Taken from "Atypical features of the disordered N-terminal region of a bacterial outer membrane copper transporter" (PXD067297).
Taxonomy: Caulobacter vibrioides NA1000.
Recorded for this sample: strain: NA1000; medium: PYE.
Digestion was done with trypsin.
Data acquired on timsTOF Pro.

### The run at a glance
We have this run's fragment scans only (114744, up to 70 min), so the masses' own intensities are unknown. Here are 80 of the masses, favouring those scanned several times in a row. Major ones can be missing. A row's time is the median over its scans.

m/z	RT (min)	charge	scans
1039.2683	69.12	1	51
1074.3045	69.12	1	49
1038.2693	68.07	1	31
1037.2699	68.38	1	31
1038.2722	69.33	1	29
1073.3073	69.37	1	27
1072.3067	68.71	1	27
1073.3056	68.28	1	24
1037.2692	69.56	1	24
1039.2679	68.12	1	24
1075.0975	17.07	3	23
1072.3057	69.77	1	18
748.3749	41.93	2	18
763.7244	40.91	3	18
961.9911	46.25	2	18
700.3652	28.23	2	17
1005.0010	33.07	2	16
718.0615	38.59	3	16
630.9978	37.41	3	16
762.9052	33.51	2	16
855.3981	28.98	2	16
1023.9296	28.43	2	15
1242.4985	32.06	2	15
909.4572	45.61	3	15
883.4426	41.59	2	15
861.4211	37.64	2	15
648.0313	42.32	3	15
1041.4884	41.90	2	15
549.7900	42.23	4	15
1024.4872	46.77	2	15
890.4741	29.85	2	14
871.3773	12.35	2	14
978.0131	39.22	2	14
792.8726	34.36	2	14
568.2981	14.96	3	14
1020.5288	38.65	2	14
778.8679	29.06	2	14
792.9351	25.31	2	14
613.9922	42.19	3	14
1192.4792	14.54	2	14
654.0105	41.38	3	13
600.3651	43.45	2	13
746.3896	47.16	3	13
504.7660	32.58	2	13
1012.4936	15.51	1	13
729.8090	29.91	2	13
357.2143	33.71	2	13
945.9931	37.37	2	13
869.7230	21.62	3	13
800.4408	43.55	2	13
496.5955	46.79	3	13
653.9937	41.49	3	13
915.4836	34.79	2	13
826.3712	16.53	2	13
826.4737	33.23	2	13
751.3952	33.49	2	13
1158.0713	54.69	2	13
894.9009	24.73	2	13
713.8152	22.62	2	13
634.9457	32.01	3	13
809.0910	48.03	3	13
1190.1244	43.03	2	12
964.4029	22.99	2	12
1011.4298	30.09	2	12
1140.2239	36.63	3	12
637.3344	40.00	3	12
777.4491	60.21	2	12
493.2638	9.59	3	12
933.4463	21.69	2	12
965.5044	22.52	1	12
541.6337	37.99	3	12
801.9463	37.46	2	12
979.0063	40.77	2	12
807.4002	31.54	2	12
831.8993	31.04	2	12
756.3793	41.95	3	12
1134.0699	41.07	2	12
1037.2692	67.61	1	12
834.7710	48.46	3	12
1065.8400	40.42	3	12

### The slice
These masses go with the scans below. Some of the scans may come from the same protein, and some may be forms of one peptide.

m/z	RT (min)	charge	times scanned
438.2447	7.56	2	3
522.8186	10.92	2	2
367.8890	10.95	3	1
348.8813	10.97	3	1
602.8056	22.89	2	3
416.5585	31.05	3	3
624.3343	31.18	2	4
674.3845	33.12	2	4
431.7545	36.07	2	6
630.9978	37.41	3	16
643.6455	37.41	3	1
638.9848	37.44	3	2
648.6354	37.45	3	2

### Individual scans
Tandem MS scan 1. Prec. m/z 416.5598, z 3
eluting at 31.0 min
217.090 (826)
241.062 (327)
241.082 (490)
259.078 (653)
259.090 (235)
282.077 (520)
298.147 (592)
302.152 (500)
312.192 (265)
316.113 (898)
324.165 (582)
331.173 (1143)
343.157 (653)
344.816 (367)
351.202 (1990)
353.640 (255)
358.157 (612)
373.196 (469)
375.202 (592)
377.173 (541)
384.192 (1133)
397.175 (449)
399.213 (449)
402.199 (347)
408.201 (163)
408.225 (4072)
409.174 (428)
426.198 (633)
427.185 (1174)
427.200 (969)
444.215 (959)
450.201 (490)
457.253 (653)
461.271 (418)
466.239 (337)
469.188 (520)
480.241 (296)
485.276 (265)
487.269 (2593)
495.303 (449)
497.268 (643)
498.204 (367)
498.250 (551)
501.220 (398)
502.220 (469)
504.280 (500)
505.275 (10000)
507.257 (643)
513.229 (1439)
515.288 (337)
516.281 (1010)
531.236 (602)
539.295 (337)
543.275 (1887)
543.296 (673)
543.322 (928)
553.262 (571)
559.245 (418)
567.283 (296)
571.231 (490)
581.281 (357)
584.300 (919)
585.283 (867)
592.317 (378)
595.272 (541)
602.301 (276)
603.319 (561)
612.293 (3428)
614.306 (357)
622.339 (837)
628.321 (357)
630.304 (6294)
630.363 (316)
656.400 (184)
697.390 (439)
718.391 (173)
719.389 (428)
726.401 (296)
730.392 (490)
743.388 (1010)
Sequences that fit: {"KGEEVSIPGFGK": 0.99}
Peak identities:
m/z 241.082: internal-EE-H2O
m/z 259.090: internal-EE
m/z 316.113: internal-GEE
m/z 351.202: y3
m/z 358.157: internal-EEV
m/z 408.225: y4
m/z 426.198: b4-H2O
m/z 427.185: b4-NH3
m/z 444.215: b4
m/z 505.275: y5
m/z 543.275: b5
m/z 612.293: b6-H2O
m/z 630.304: b6
m/z 743.388: b7

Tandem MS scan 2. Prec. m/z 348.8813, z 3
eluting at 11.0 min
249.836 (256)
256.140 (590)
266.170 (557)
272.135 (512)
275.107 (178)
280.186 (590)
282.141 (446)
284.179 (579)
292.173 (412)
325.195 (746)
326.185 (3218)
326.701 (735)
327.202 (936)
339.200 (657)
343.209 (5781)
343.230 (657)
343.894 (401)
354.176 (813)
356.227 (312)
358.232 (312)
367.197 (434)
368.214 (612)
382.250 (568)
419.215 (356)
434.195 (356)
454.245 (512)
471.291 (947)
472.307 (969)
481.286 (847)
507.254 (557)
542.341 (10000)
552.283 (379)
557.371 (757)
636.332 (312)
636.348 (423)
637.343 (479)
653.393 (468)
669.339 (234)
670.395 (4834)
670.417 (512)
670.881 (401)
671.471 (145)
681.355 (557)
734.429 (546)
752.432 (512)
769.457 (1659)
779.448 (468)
Sequences that fit: {"FKVQAKPAR": 0.95}
Peak identities:
m/z 326.185: y3-NH3
m/z 343.209: y3
m/z 356.227: internal-KVQ
m/z 542.341: y5
m/z 670.395: y6
m/z 752.432: y7-NH3
m/z 769.457: y7

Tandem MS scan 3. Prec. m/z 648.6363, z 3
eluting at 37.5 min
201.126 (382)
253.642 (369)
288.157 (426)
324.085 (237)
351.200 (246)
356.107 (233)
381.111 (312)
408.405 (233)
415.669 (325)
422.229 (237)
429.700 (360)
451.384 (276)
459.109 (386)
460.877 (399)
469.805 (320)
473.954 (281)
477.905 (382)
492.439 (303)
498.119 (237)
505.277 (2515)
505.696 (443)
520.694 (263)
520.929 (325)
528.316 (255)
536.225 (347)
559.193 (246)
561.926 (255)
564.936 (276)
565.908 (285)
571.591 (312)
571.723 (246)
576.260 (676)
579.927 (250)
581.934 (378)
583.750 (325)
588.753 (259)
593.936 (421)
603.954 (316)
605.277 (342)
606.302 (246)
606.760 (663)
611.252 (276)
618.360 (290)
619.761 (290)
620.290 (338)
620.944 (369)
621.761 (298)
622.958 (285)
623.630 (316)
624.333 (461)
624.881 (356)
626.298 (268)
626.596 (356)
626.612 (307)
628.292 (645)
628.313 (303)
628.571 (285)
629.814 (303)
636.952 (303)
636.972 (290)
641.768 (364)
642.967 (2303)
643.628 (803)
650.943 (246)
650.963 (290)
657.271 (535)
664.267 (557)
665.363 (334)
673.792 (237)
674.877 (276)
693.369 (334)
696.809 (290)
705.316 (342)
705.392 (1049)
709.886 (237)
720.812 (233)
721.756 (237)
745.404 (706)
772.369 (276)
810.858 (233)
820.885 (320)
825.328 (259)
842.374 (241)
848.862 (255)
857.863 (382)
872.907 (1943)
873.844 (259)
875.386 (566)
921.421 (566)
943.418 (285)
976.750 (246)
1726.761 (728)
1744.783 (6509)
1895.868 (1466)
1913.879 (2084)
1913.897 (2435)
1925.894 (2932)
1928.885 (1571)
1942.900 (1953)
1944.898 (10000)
Sequences that fit: {"SISDAAVKGEEVSIPGFGK and an iron(III) ion in place of three protons (+52.911 Da), position not fixed by the fragments": 0.40}
Peak identities:
m/z 201.126: b2
m/z 288.157: b3
m/z 351.200: y3
m/z 505.277: y5
m/z 611.252: b12-H2O(2+)
m/z 618.360: y6
m/z 624.333: y12(2+)
m/z 642.967: parent-NH3(3+)
m/z 665.363: y13-NH3(2+)
m/z 705.392: y7
m/z 825.328: b8
m/z 1726.761: y17-NH3

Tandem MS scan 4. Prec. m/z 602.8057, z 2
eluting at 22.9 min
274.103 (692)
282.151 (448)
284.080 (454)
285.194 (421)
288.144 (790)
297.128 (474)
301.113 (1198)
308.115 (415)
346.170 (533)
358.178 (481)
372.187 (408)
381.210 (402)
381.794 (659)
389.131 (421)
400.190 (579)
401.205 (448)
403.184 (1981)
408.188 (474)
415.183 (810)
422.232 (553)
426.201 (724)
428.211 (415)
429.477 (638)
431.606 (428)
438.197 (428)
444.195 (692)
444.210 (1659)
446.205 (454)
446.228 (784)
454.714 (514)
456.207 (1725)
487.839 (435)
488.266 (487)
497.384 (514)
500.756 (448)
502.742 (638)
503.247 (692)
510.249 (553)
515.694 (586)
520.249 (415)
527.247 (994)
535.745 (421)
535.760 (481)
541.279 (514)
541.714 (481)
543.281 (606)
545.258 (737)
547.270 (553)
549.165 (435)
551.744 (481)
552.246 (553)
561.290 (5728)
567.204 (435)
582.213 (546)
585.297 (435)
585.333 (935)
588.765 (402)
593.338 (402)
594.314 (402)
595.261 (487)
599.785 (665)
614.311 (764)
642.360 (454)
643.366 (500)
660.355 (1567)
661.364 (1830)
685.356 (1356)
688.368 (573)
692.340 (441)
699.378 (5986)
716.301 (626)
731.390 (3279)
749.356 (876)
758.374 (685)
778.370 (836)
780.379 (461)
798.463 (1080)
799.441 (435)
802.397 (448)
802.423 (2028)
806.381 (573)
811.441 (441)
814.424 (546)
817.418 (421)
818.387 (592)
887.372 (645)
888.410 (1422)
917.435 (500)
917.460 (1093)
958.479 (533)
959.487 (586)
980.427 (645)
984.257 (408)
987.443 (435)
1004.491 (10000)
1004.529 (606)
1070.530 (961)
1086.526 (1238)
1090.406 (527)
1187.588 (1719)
Sequences that fit: {"SISDAAVKGEEV": 0.99}
Peak identities:
m/z 274.103: internal-SDA
m/z 285.194: internal-VKG
m/z 403.184: b4
m/z 415.183: y4-H2O
m/z 444.210: internal-KGEE
m/z 456.207: b5-H2O
m/z 502.742: y10(2+)
m/z 503.247: y10(2+) isotope
m/z 527.247: b6-H2O
m/z 535.760: b11-NH3(2+)
m/z 543.281: y5-H2O
m/z 545.258: b6
m/z 561.290: y5
m/z 660.355: y6
m/z 731.390: y7
m/z 802.423: y8
m/z 811.441: b9-H2O
m/z 917.460: y9
m/z 958.479: b10
m/z 959.487: b10 isotope
m/z 987.443: y10-NH3
m/z 1004.491: y10

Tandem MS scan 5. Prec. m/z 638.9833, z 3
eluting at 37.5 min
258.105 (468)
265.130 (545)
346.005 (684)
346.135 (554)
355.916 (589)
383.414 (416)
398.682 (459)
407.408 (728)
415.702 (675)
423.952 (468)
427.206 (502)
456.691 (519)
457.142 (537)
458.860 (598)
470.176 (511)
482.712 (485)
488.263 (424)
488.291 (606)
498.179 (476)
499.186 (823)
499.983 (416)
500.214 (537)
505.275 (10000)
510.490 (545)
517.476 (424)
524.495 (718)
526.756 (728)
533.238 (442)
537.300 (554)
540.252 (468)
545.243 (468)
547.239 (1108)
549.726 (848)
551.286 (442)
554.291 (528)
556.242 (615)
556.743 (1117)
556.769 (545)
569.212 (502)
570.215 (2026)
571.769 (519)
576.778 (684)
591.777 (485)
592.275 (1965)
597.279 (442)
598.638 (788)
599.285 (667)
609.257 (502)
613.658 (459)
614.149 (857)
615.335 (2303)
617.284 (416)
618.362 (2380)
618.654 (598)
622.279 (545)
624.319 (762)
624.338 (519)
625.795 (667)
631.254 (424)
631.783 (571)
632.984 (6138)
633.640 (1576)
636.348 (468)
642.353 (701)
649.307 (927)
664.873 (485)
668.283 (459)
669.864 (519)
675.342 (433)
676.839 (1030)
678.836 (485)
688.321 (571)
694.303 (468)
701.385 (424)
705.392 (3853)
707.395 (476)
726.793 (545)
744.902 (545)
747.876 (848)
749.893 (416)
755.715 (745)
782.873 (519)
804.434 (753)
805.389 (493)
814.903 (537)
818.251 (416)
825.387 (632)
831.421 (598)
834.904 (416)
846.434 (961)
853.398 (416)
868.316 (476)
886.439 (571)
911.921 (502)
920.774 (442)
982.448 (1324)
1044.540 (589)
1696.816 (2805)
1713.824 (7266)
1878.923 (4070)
Sequences that fit: {"SISDAAVKGEEVSIPGFGK and an aluminium ion in place of three protons (+23.958 Da), position not fixed by the fragments": 0.90}
Peak identities:
m/z 427.206: b9(2+)
m/z 482.712: b10-H2O(2+)
m/z 498.179: b5
m/z 505.275: y5
m/z 547.239: b11-H2O(2+)
m/z 551.286: y11-H2O(2+)
m/z 556.242: b11(2+)
m/z 569.212: b6
m/z 615.335: y12-H2O(2+)
m/z 618.362: y6
m/z 624.338: y12(2+)
m/z 632.984: parent-H2O(3+)
m/z 649.307: b13(2+)
m/z 664.873: y13-H2O(2+)
m/z 668.283: b7
m/z 705.392: y7
m/z 744.902: y15(2+)
m/z 782.873: b16(2+)
m/z 805.389: y16-H2O(2+)
m/z 853.398: b9
m/z 982.448: b10
m/z 1044.540: y10-H2O
m/z 1696.816: y17-H2O

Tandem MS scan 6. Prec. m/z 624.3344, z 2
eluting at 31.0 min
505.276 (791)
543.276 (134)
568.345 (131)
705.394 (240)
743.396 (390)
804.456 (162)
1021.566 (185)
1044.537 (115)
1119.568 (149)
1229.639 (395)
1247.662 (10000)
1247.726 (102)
Same neutral mass as scan 1, in a different charge state and at about the same time. The peaks in common include that scan's b5, b7 and y5.
Sequences that fit: {"KGEEVSIPGFGK": 0.90}
Peak identities:
m/z 505.276: y5
m/z 543.276: b5
m/z 705.394: y7
m/z 743.396: b7
m/z 804.456: y8
m/z 1044.537: b10
m/z 1119.568: y11
m/z 1247.662: parent

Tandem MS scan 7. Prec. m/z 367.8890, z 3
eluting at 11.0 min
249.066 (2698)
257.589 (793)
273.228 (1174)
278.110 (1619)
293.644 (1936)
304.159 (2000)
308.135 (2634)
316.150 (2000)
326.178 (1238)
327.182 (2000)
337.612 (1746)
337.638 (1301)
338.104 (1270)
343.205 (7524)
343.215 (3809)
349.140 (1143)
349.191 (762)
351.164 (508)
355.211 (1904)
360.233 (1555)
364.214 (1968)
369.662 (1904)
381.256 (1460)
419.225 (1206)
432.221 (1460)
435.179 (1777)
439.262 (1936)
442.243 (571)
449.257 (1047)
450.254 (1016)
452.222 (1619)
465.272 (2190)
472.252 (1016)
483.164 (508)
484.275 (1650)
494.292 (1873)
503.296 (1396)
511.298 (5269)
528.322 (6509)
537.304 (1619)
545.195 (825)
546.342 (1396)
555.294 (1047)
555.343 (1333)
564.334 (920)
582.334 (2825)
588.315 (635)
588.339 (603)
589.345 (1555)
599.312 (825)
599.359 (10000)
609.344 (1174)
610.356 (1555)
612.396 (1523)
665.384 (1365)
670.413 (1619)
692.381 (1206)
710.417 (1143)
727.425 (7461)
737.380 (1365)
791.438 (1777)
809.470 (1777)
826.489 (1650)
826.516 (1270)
Relative to scan 2, this peptide measures about 57.02 Da heavier. The peaks in common include that scan's y3. Shifted by that mass: that scan's y5 to 599.359, y6 to 727.425, y7 to 826.489.
Sequences that fit: {"FKVQAK(cam)PAR": 0.75}
Peak identities:
m/z 326.178: y3-NH3
m/z 343.205: y3
m/z 364.214: y6(2+)
m/z 503.296: b4
m/z 511.298: y4-NH3
m/z 528.322: y4
m/z 582.334: y5-NH3
m/z 599.359: y5
m/z 727.425: y6
m/z 809.470: y7-NH3
m/z 826.489: y7

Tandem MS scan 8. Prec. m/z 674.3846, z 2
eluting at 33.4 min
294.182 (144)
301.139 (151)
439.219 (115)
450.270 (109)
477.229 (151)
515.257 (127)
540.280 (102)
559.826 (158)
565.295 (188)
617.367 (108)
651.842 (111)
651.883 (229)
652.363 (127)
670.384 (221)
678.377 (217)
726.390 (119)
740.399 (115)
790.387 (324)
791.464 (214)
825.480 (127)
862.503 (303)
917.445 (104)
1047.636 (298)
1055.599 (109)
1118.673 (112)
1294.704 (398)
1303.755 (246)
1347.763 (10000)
Sequences that fit: {"TQAK(cam)AIIDGVFK": 0.40}
Peak identities:
m/z 294.182: y2
m/z 450.270: y4
m/z 540.280: b5-NH3
m/z 559.826: y10(2+)
m/z 565.295: y5
m/z 670.384: b6
m/z 678.377: y6
m/z 791.464: y7
m/z 862.503: y8
m/z 1047.636: y9
m/z 1118.673: y10
m/z 1347.763: parent

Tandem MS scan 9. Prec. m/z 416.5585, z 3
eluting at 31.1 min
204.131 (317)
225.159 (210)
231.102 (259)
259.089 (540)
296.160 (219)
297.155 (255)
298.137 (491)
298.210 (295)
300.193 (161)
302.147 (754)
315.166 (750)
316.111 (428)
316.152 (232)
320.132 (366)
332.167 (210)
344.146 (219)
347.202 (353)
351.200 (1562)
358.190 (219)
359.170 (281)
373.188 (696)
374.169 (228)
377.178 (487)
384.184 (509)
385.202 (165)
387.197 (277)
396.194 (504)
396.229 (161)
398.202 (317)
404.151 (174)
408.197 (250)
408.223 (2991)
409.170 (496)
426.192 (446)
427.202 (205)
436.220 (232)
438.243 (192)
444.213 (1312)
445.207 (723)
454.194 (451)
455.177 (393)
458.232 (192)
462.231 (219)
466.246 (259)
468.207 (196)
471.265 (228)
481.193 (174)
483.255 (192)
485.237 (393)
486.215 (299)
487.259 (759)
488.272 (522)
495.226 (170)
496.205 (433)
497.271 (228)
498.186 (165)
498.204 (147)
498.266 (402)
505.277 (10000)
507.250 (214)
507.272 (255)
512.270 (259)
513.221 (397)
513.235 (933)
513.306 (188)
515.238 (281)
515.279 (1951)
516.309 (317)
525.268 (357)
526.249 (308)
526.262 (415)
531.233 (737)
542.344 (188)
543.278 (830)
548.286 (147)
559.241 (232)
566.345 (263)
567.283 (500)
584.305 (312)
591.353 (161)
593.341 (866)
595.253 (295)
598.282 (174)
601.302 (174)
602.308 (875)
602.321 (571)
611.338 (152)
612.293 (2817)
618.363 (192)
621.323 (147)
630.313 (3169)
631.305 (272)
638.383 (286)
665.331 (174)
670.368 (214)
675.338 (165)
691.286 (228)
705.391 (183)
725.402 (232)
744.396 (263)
The same neutral mass as scan 6, in a different charge state and at about the same time. Recurring here: that scan's b5, y5 and y7.
Sequences that fit: {"KGEEVSIPGFGK": 0.99}
Peak identities:
m/z 204.131: y2
m/z 297.155: b3-H2O
m/z 298.137: b3-NH3
m/z 300.193: internal-VSI
m/z 302.147: internal-PGF
m/z 315.166: b3
m/z 316.111: internal-GEE
m/z 316.152: internal-EVS
m/z 351.200: y3
m/z 359.170: internal-PGFG
m/z 408.223: y4
m/z 426.192: b4-H2O
m/z 444.213: b4
m/z 505.277: y5
m/z 515.279: a5
m/z 525.268: b5-H2O
m/z 526.249: b5-NH3
m/z 543.278: b5
m/z 612.293: b6-H2O
m/z 618.363: y6
m/z 630.313: b6
m/z 705.391: y7

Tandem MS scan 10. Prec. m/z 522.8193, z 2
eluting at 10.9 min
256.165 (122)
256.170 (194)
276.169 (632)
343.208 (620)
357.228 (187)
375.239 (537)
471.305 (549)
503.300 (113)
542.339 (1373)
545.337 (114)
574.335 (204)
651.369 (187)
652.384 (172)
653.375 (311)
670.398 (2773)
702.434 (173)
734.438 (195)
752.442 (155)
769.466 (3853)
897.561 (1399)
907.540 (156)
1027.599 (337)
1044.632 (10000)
The same neutral mass as scan 2, at another charge and at about the same time. Shared peaks include that scan's y3, y5, y6 and y7.
Sequences that fit: {"FKVQAKPAR": 0.99}
Peak identities:
m/z 276.169: b2
m/z 343.208: y3
m/z 357.228: b3-H2O
m/z 375.239: b3
m/z 471.305: y4
m/z 503.300: b4
m/z 542.339: y5
m/z 574.335: b5
m/z 653.375: y6-NH3
m/z 670.398: y6
m/z 702.434: b6
m/z 752.442: y7-NH3
m/z 769.466: y7
m/z 897.561: y8
m/z 1044.632: parent

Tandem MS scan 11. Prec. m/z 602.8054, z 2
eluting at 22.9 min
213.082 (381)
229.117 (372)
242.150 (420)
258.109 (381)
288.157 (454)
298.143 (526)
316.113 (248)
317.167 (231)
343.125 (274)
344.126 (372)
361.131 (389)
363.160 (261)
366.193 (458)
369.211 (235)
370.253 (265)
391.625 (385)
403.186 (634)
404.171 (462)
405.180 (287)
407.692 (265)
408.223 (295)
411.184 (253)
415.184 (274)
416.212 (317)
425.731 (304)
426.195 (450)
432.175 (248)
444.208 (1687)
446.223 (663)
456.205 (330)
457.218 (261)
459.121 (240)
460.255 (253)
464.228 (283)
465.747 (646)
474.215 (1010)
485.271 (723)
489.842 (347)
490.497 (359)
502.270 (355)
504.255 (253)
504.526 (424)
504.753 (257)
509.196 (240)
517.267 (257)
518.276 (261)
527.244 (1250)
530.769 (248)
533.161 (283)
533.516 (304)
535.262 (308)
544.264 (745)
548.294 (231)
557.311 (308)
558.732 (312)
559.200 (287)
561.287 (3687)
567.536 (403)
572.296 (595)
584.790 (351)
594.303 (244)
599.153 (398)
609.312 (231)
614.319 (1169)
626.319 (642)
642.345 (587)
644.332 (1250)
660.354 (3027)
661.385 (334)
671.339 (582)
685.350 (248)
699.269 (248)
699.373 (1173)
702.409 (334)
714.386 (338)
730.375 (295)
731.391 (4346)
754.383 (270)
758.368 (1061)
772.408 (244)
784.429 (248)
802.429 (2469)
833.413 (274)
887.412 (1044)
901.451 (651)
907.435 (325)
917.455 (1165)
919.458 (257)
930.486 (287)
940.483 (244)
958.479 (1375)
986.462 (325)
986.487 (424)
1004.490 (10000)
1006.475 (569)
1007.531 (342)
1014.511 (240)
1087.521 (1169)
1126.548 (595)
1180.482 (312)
Same precursor as scan 4 and at about the same time. Recurring here: that scan's b4, b10, y5, y6, y7, y8, y9 and y10.
Sequences that fit: {"SISDAAVKGEEV": 0.99}
Peak identities:
m/z 229.117: y2-H2O
m/z 242.150: internal-AAV
m/z 258.109: internal-DAA
m/z 288.157: b3
m/z 316.113: internal-GEE
m/z 366.193: y7(2+)
m/z 403.186: b4
m/z 415.184: y4-H2O
m/z 444.208: internal-KGEE
m/z 446.223: a5
m/z 456.205: b5-H2O
m/z 474.215: b5
m/z 527.244: b6-H2O
m/z 535.262: b11-H2O(2+)
m/z 544.264: b11(2+)
m/z 561.287: y5
m/z 594.303: parent-NH3(2+)
m/z 626.319: b7-H2O
m/z 642.345: y6-H2O
m/z 644.332: b7
m/z 660.354: y6
m/z 731.391: y7
m/z 772.408: b8
m/z 784.429: y8-H2O
m/z 802.429: y8
m/z 917.455: y9
m/z 930.486: a10
m/z 940.483: b10-H2O
m/z 958.479: b10
m/z 986.487: y10-H2O
m/z 1004.490: y10
m/z 1087.521: b11

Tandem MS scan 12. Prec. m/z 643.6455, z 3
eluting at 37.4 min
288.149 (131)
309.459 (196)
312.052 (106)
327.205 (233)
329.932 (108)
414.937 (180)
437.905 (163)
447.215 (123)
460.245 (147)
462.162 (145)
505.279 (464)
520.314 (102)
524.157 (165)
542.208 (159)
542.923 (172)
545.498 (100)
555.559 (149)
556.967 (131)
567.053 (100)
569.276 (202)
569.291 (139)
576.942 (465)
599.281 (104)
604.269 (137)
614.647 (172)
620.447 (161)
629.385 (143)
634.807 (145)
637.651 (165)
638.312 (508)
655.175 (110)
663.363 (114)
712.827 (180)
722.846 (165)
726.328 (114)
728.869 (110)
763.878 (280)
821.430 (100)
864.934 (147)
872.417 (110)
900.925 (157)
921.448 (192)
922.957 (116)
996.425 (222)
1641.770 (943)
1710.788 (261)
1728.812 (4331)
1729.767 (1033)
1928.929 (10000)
Sequences that fit: {"SISDAAVKGEEVSIPGFGK + a calcium ion in place of two protons (+37.947 Da) (site open)": 0.40}
Peak identities:
m/z 505.279: y5
m/z 576.942: y17(3+)
m/z 712.827: b14(2+)
m/z 763.878: y15(2+)
m/z 921.448: y18(2+)
m/z 996.425: b10
m/z 1641.770: y16
m/z 1710.788: y17-H2O
m/z 1728.812: y17
m/z 1928.929: parent

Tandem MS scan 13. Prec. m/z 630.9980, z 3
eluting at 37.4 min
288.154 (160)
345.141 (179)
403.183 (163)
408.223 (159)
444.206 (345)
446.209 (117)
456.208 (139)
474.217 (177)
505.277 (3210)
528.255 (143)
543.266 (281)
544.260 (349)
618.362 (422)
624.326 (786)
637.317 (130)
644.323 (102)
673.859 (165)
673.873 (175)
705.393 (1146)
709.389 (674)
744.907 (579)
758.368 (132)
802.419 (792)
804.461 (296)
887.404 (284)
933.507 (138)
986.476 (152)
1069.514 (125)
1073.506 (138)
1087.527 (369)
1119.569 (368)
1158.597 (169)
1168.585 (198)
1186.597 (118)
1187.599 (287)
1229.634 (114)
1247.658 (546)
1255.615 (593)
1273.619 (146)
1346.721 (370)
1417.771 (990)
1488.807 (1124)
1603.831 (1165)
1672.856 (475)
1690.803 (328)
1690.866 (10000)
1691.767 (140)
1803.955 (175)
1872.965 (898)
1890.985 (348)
Relative to scan 5, the neutral mass is about 23.96 Da lighter. The peaks in common include scan 5's y5, y6, y7, y12(2+) and y15(2+). Shifted by that mass, divided by the ion's charge: scan 5's b5 to 474.217, b7 to 644.323, b11(2+) to 544.260, b13(2+) to 637.317.
Sequences that fit: {"SISDAAVKGEEVSIPGFGK": 0.99}
Peak identities:
m/z 288.154: b3
m/z 345.141: internal-SDAA
m/z 403.183: b4
m/z 408.223: y4
m/z 444.206: internal-KGEE
m/z 456.208: b5-H2O
m/z 474.217: b5
m/z 505.277: y5
m/z 544.260: b11(2+)
m/z 618.362: y6
m/z 624.326: y12(2+)
m/z 637.317: b13(2+)
m/z 644.323: b7
m/z 673.873: y13(2+)
m/z 705.393: y7
m/z 709.389: y14(2+)
m/z 744.907: y15(2+)
m/z 802.419: y16(2+)
m/z 804.461: y8
m/z 933.507: y9
m/z 1069.514: b11-H2O
m/z 1087.527: b11
m/z 1119.569: y11
m/z 1158.597: a12
m/z 1168.585: b12-H2O
m/z 1186.597: b12
m/z 1247.658: y12
m/z 1255.615: b13-H2O
m/z 1273.619: b13
m/z 1346.721: y13
m/z 1417.771: y14
m/z 1488.807: y15
m/z 1603.831: y16
m/z 1672.856: y17-H2O
m/z 1690.866: y17
m/z 1803.955: y18
m/z 1890.985: parent

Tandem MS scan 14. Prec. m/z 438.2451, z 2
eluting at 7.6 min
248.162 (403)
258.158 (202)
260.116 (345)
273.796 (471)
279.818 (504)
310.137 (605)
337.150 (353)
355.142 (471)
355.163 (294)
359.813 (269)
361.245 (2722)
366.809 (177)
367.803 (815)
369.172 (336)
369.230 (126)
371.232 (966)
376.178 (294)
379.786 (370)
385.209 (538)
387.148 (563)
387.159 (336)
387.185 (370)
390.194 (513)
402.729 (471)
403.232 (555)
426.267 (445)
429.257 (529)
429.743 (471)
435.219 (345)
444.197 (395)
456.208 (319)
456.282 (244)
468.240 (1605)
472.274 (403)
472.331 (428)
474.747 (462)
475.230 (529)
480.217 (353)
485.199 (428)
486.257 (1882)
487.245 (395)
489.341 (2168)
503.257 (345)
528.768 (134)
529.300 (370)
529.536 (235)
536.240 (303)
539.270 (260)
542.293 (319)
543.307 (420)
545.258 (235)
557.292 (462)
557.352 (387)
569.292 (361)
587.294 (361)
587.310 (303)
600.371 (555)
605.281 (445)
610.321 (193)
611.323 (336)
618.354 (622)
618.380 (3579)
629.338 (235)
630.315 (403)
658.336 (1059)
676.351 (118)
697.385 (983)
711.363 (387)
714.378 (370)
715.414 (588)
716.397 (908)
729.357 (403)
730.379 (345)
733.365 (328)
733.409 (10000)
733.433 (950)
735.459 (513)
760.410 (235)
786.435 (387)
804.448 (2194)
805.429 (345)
Sequences that fit: {"AADEKLTK": 0.99}
Peak identities:
m/z 248.162: y2
m/z 361.245: y3
m/z 371.232: internal-EKL
m/z 387.148: b4
m/z 402.729: y7(2+)
m/z 472.274: internal-EKLT
m/z 486.257: internal-DEKL
m/z 489.341: y4
m/z 600.371: y5-H2O
m/z 610.321: b6-H2O
m/z 618.380: y5
m/z 711.363: b7-H2O
m/z 733.409: y6
m/z 786.435: y7-H2O
m/z 804.448: y7

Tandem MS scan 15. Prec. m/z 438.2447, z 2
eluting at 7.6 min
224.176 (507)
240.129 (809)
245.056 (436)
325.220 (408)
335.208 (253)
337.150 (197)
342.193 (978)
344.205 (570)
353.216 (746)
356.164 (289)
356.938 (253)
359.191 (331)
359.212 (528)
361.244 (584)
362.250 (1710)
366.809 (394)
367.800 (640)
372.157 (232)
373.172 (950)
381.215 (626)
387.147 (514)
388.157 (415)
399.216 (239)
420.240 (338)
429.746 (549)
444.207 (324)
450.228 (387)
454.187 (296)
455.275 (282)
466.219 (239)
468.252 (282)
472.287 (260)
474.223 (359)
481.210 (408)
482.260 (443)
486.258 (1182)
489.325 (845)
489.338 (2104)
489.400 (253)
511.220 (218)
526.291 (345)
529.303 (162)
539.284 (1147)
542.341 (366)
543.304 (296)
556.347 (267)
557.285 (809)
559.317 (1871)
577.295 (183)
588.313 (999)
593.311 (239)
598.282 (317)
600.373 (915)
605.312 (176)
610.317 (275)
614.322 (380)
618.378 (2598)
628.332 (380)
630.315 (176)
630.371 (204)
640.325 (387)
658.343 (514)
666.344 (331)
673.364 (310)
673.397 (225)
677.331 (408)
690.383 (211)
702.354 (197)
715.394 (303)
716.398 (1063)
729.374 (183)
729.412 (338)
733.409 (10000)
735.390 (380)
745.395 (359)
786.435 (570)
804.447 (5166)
Same precursor as scan 14 and at about the same time. The peaks in common include that scan's b4, y3, y4, y5, y6 and y7.
Sequences that fit: {"AADEKLTK": 0.99}
Peak identities:
m/z 361.244: y3
m/z 373.172: internal-DEK
m/z 387.147: b4
m/z 444.207: internal-ADEK
m/z 486.258: internal-DEKL
m/z 489.338: y4
m/z 600.373: y5-H2O
m/z 610.317: b6-H2O
m/z 618.378: y5
m/z 628.332: b6
m/z 715.394: y6-H2O
m/z 729.374: b7
m/z 733.409: y6
m/z 786.435: y7-H2O
m/z 804.447: y7

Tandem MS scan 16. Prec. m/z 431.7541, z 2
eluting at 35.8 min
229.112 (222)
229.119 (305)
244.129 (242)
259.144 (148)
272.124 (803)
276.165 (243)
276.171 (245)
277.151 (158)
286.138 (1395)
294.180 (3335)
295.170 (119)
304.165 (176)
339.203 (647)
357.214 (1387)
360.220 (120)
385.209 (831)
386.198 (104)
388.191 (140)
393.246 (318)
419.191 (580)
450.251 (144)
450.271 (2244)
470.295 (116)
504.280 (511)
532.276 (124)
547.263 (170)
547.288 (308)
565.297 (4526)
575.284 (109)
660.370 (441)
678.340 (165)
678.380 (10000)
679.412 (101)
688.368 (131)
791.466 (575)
Sequences that fit: {"AIIDGVFK": 0.99}
Peak identities:
m/z 229.119: internal-ID
m/z 272.124: internal-DGV
m/z 276.171: y2-H2O
m/z 277.151: y2-NH3
m/z 286.138: internal-IDG
m/z 294.180: y2
m/z 304.165: internal-GVF
m/z 385.209: internal-IDGV
m/z 393.246: y3
m/z 419.191: internal-DGVF
m/z 450.271: y4
m/z 547.288: y5-H2O
m/z 565.297: y5
m/z 660.370: y6-H2O
m/z 678.380: y6
m/z 791.466: y7

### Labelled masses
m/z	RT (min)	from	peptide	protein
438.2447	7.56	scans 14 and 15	AADEKLTK	DNA-binding protein HU (A0A0H3CAE3)
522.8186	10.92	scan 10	FKVQAKPAR	DNA-binding protein HU (A0A0H3CAE3)
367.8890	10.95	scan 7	FKVQAK(cam)PAR (uncertain)	DNA-binding protein HU (A0A0H3CAE3), if the peptide is right
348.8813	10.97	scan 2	FKVQAKPAR	DNA-binding protein HU (A0A0H3CAE3)
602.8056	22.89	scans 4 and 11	SISDAAVKGEEV	DNA-binding protein HU (A0A0H3CAE3)
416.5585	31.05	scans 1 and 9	KGEEVSIPGFGK	DNA-binding protein HU (A0A0H3CAE3)
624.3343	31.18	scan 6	KGEEVSIPGFGK	DNA-binding protein HU (A0A0H3CAE3)
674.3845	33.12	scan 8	TQAK(cam)AIIDGVFK (only a guess)	DNA-binding protein HU (A0A0H3CAE3), if the peptide is right
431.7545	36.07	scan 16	AIIDGVFK	DNA-binding protein HU (A0A0H3CAE3)
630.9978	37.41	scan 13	SISDAAVKGEEVSIPGFGK	DNA-binding protein HU (A0A0H3CAE3)
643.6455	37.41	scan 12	SISDAAVKGEEVSIPGFGK with a calcium ion in place of two protons (+37.947 Da); the site is not settled (only a guess)	DNA-binding protein HU (A0A0H3CAE3), if the peptide is right
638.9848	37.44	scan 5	SISDAAVKGEEVSIPGFGK plus an aluminium ion in place of three protons (+23.958 Da), site not determined	DNA-binding protein HU (A0A0H3CAE3)
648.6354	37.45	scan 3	SISDAAVKGEEVSIPGFGK, carrying an iron(III) ion in place of three protons (+52.911 Da) at an undetermined site (only a guess)	DNA-binding protein HU (A0A0H3CAE3), if the peptide is right

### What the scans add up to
- Scans 1, 2, 4, 5, 6, 9, 10, 11, 13, 14, 15 and 16: 6 peptides of DNA-binding protein HU (CCNA_02416, A0A0H3CAE3). These scans cover residues 12-19 and 24-59 of its 92 residues. Scans 3, 7, 8 and 12 may belong here too.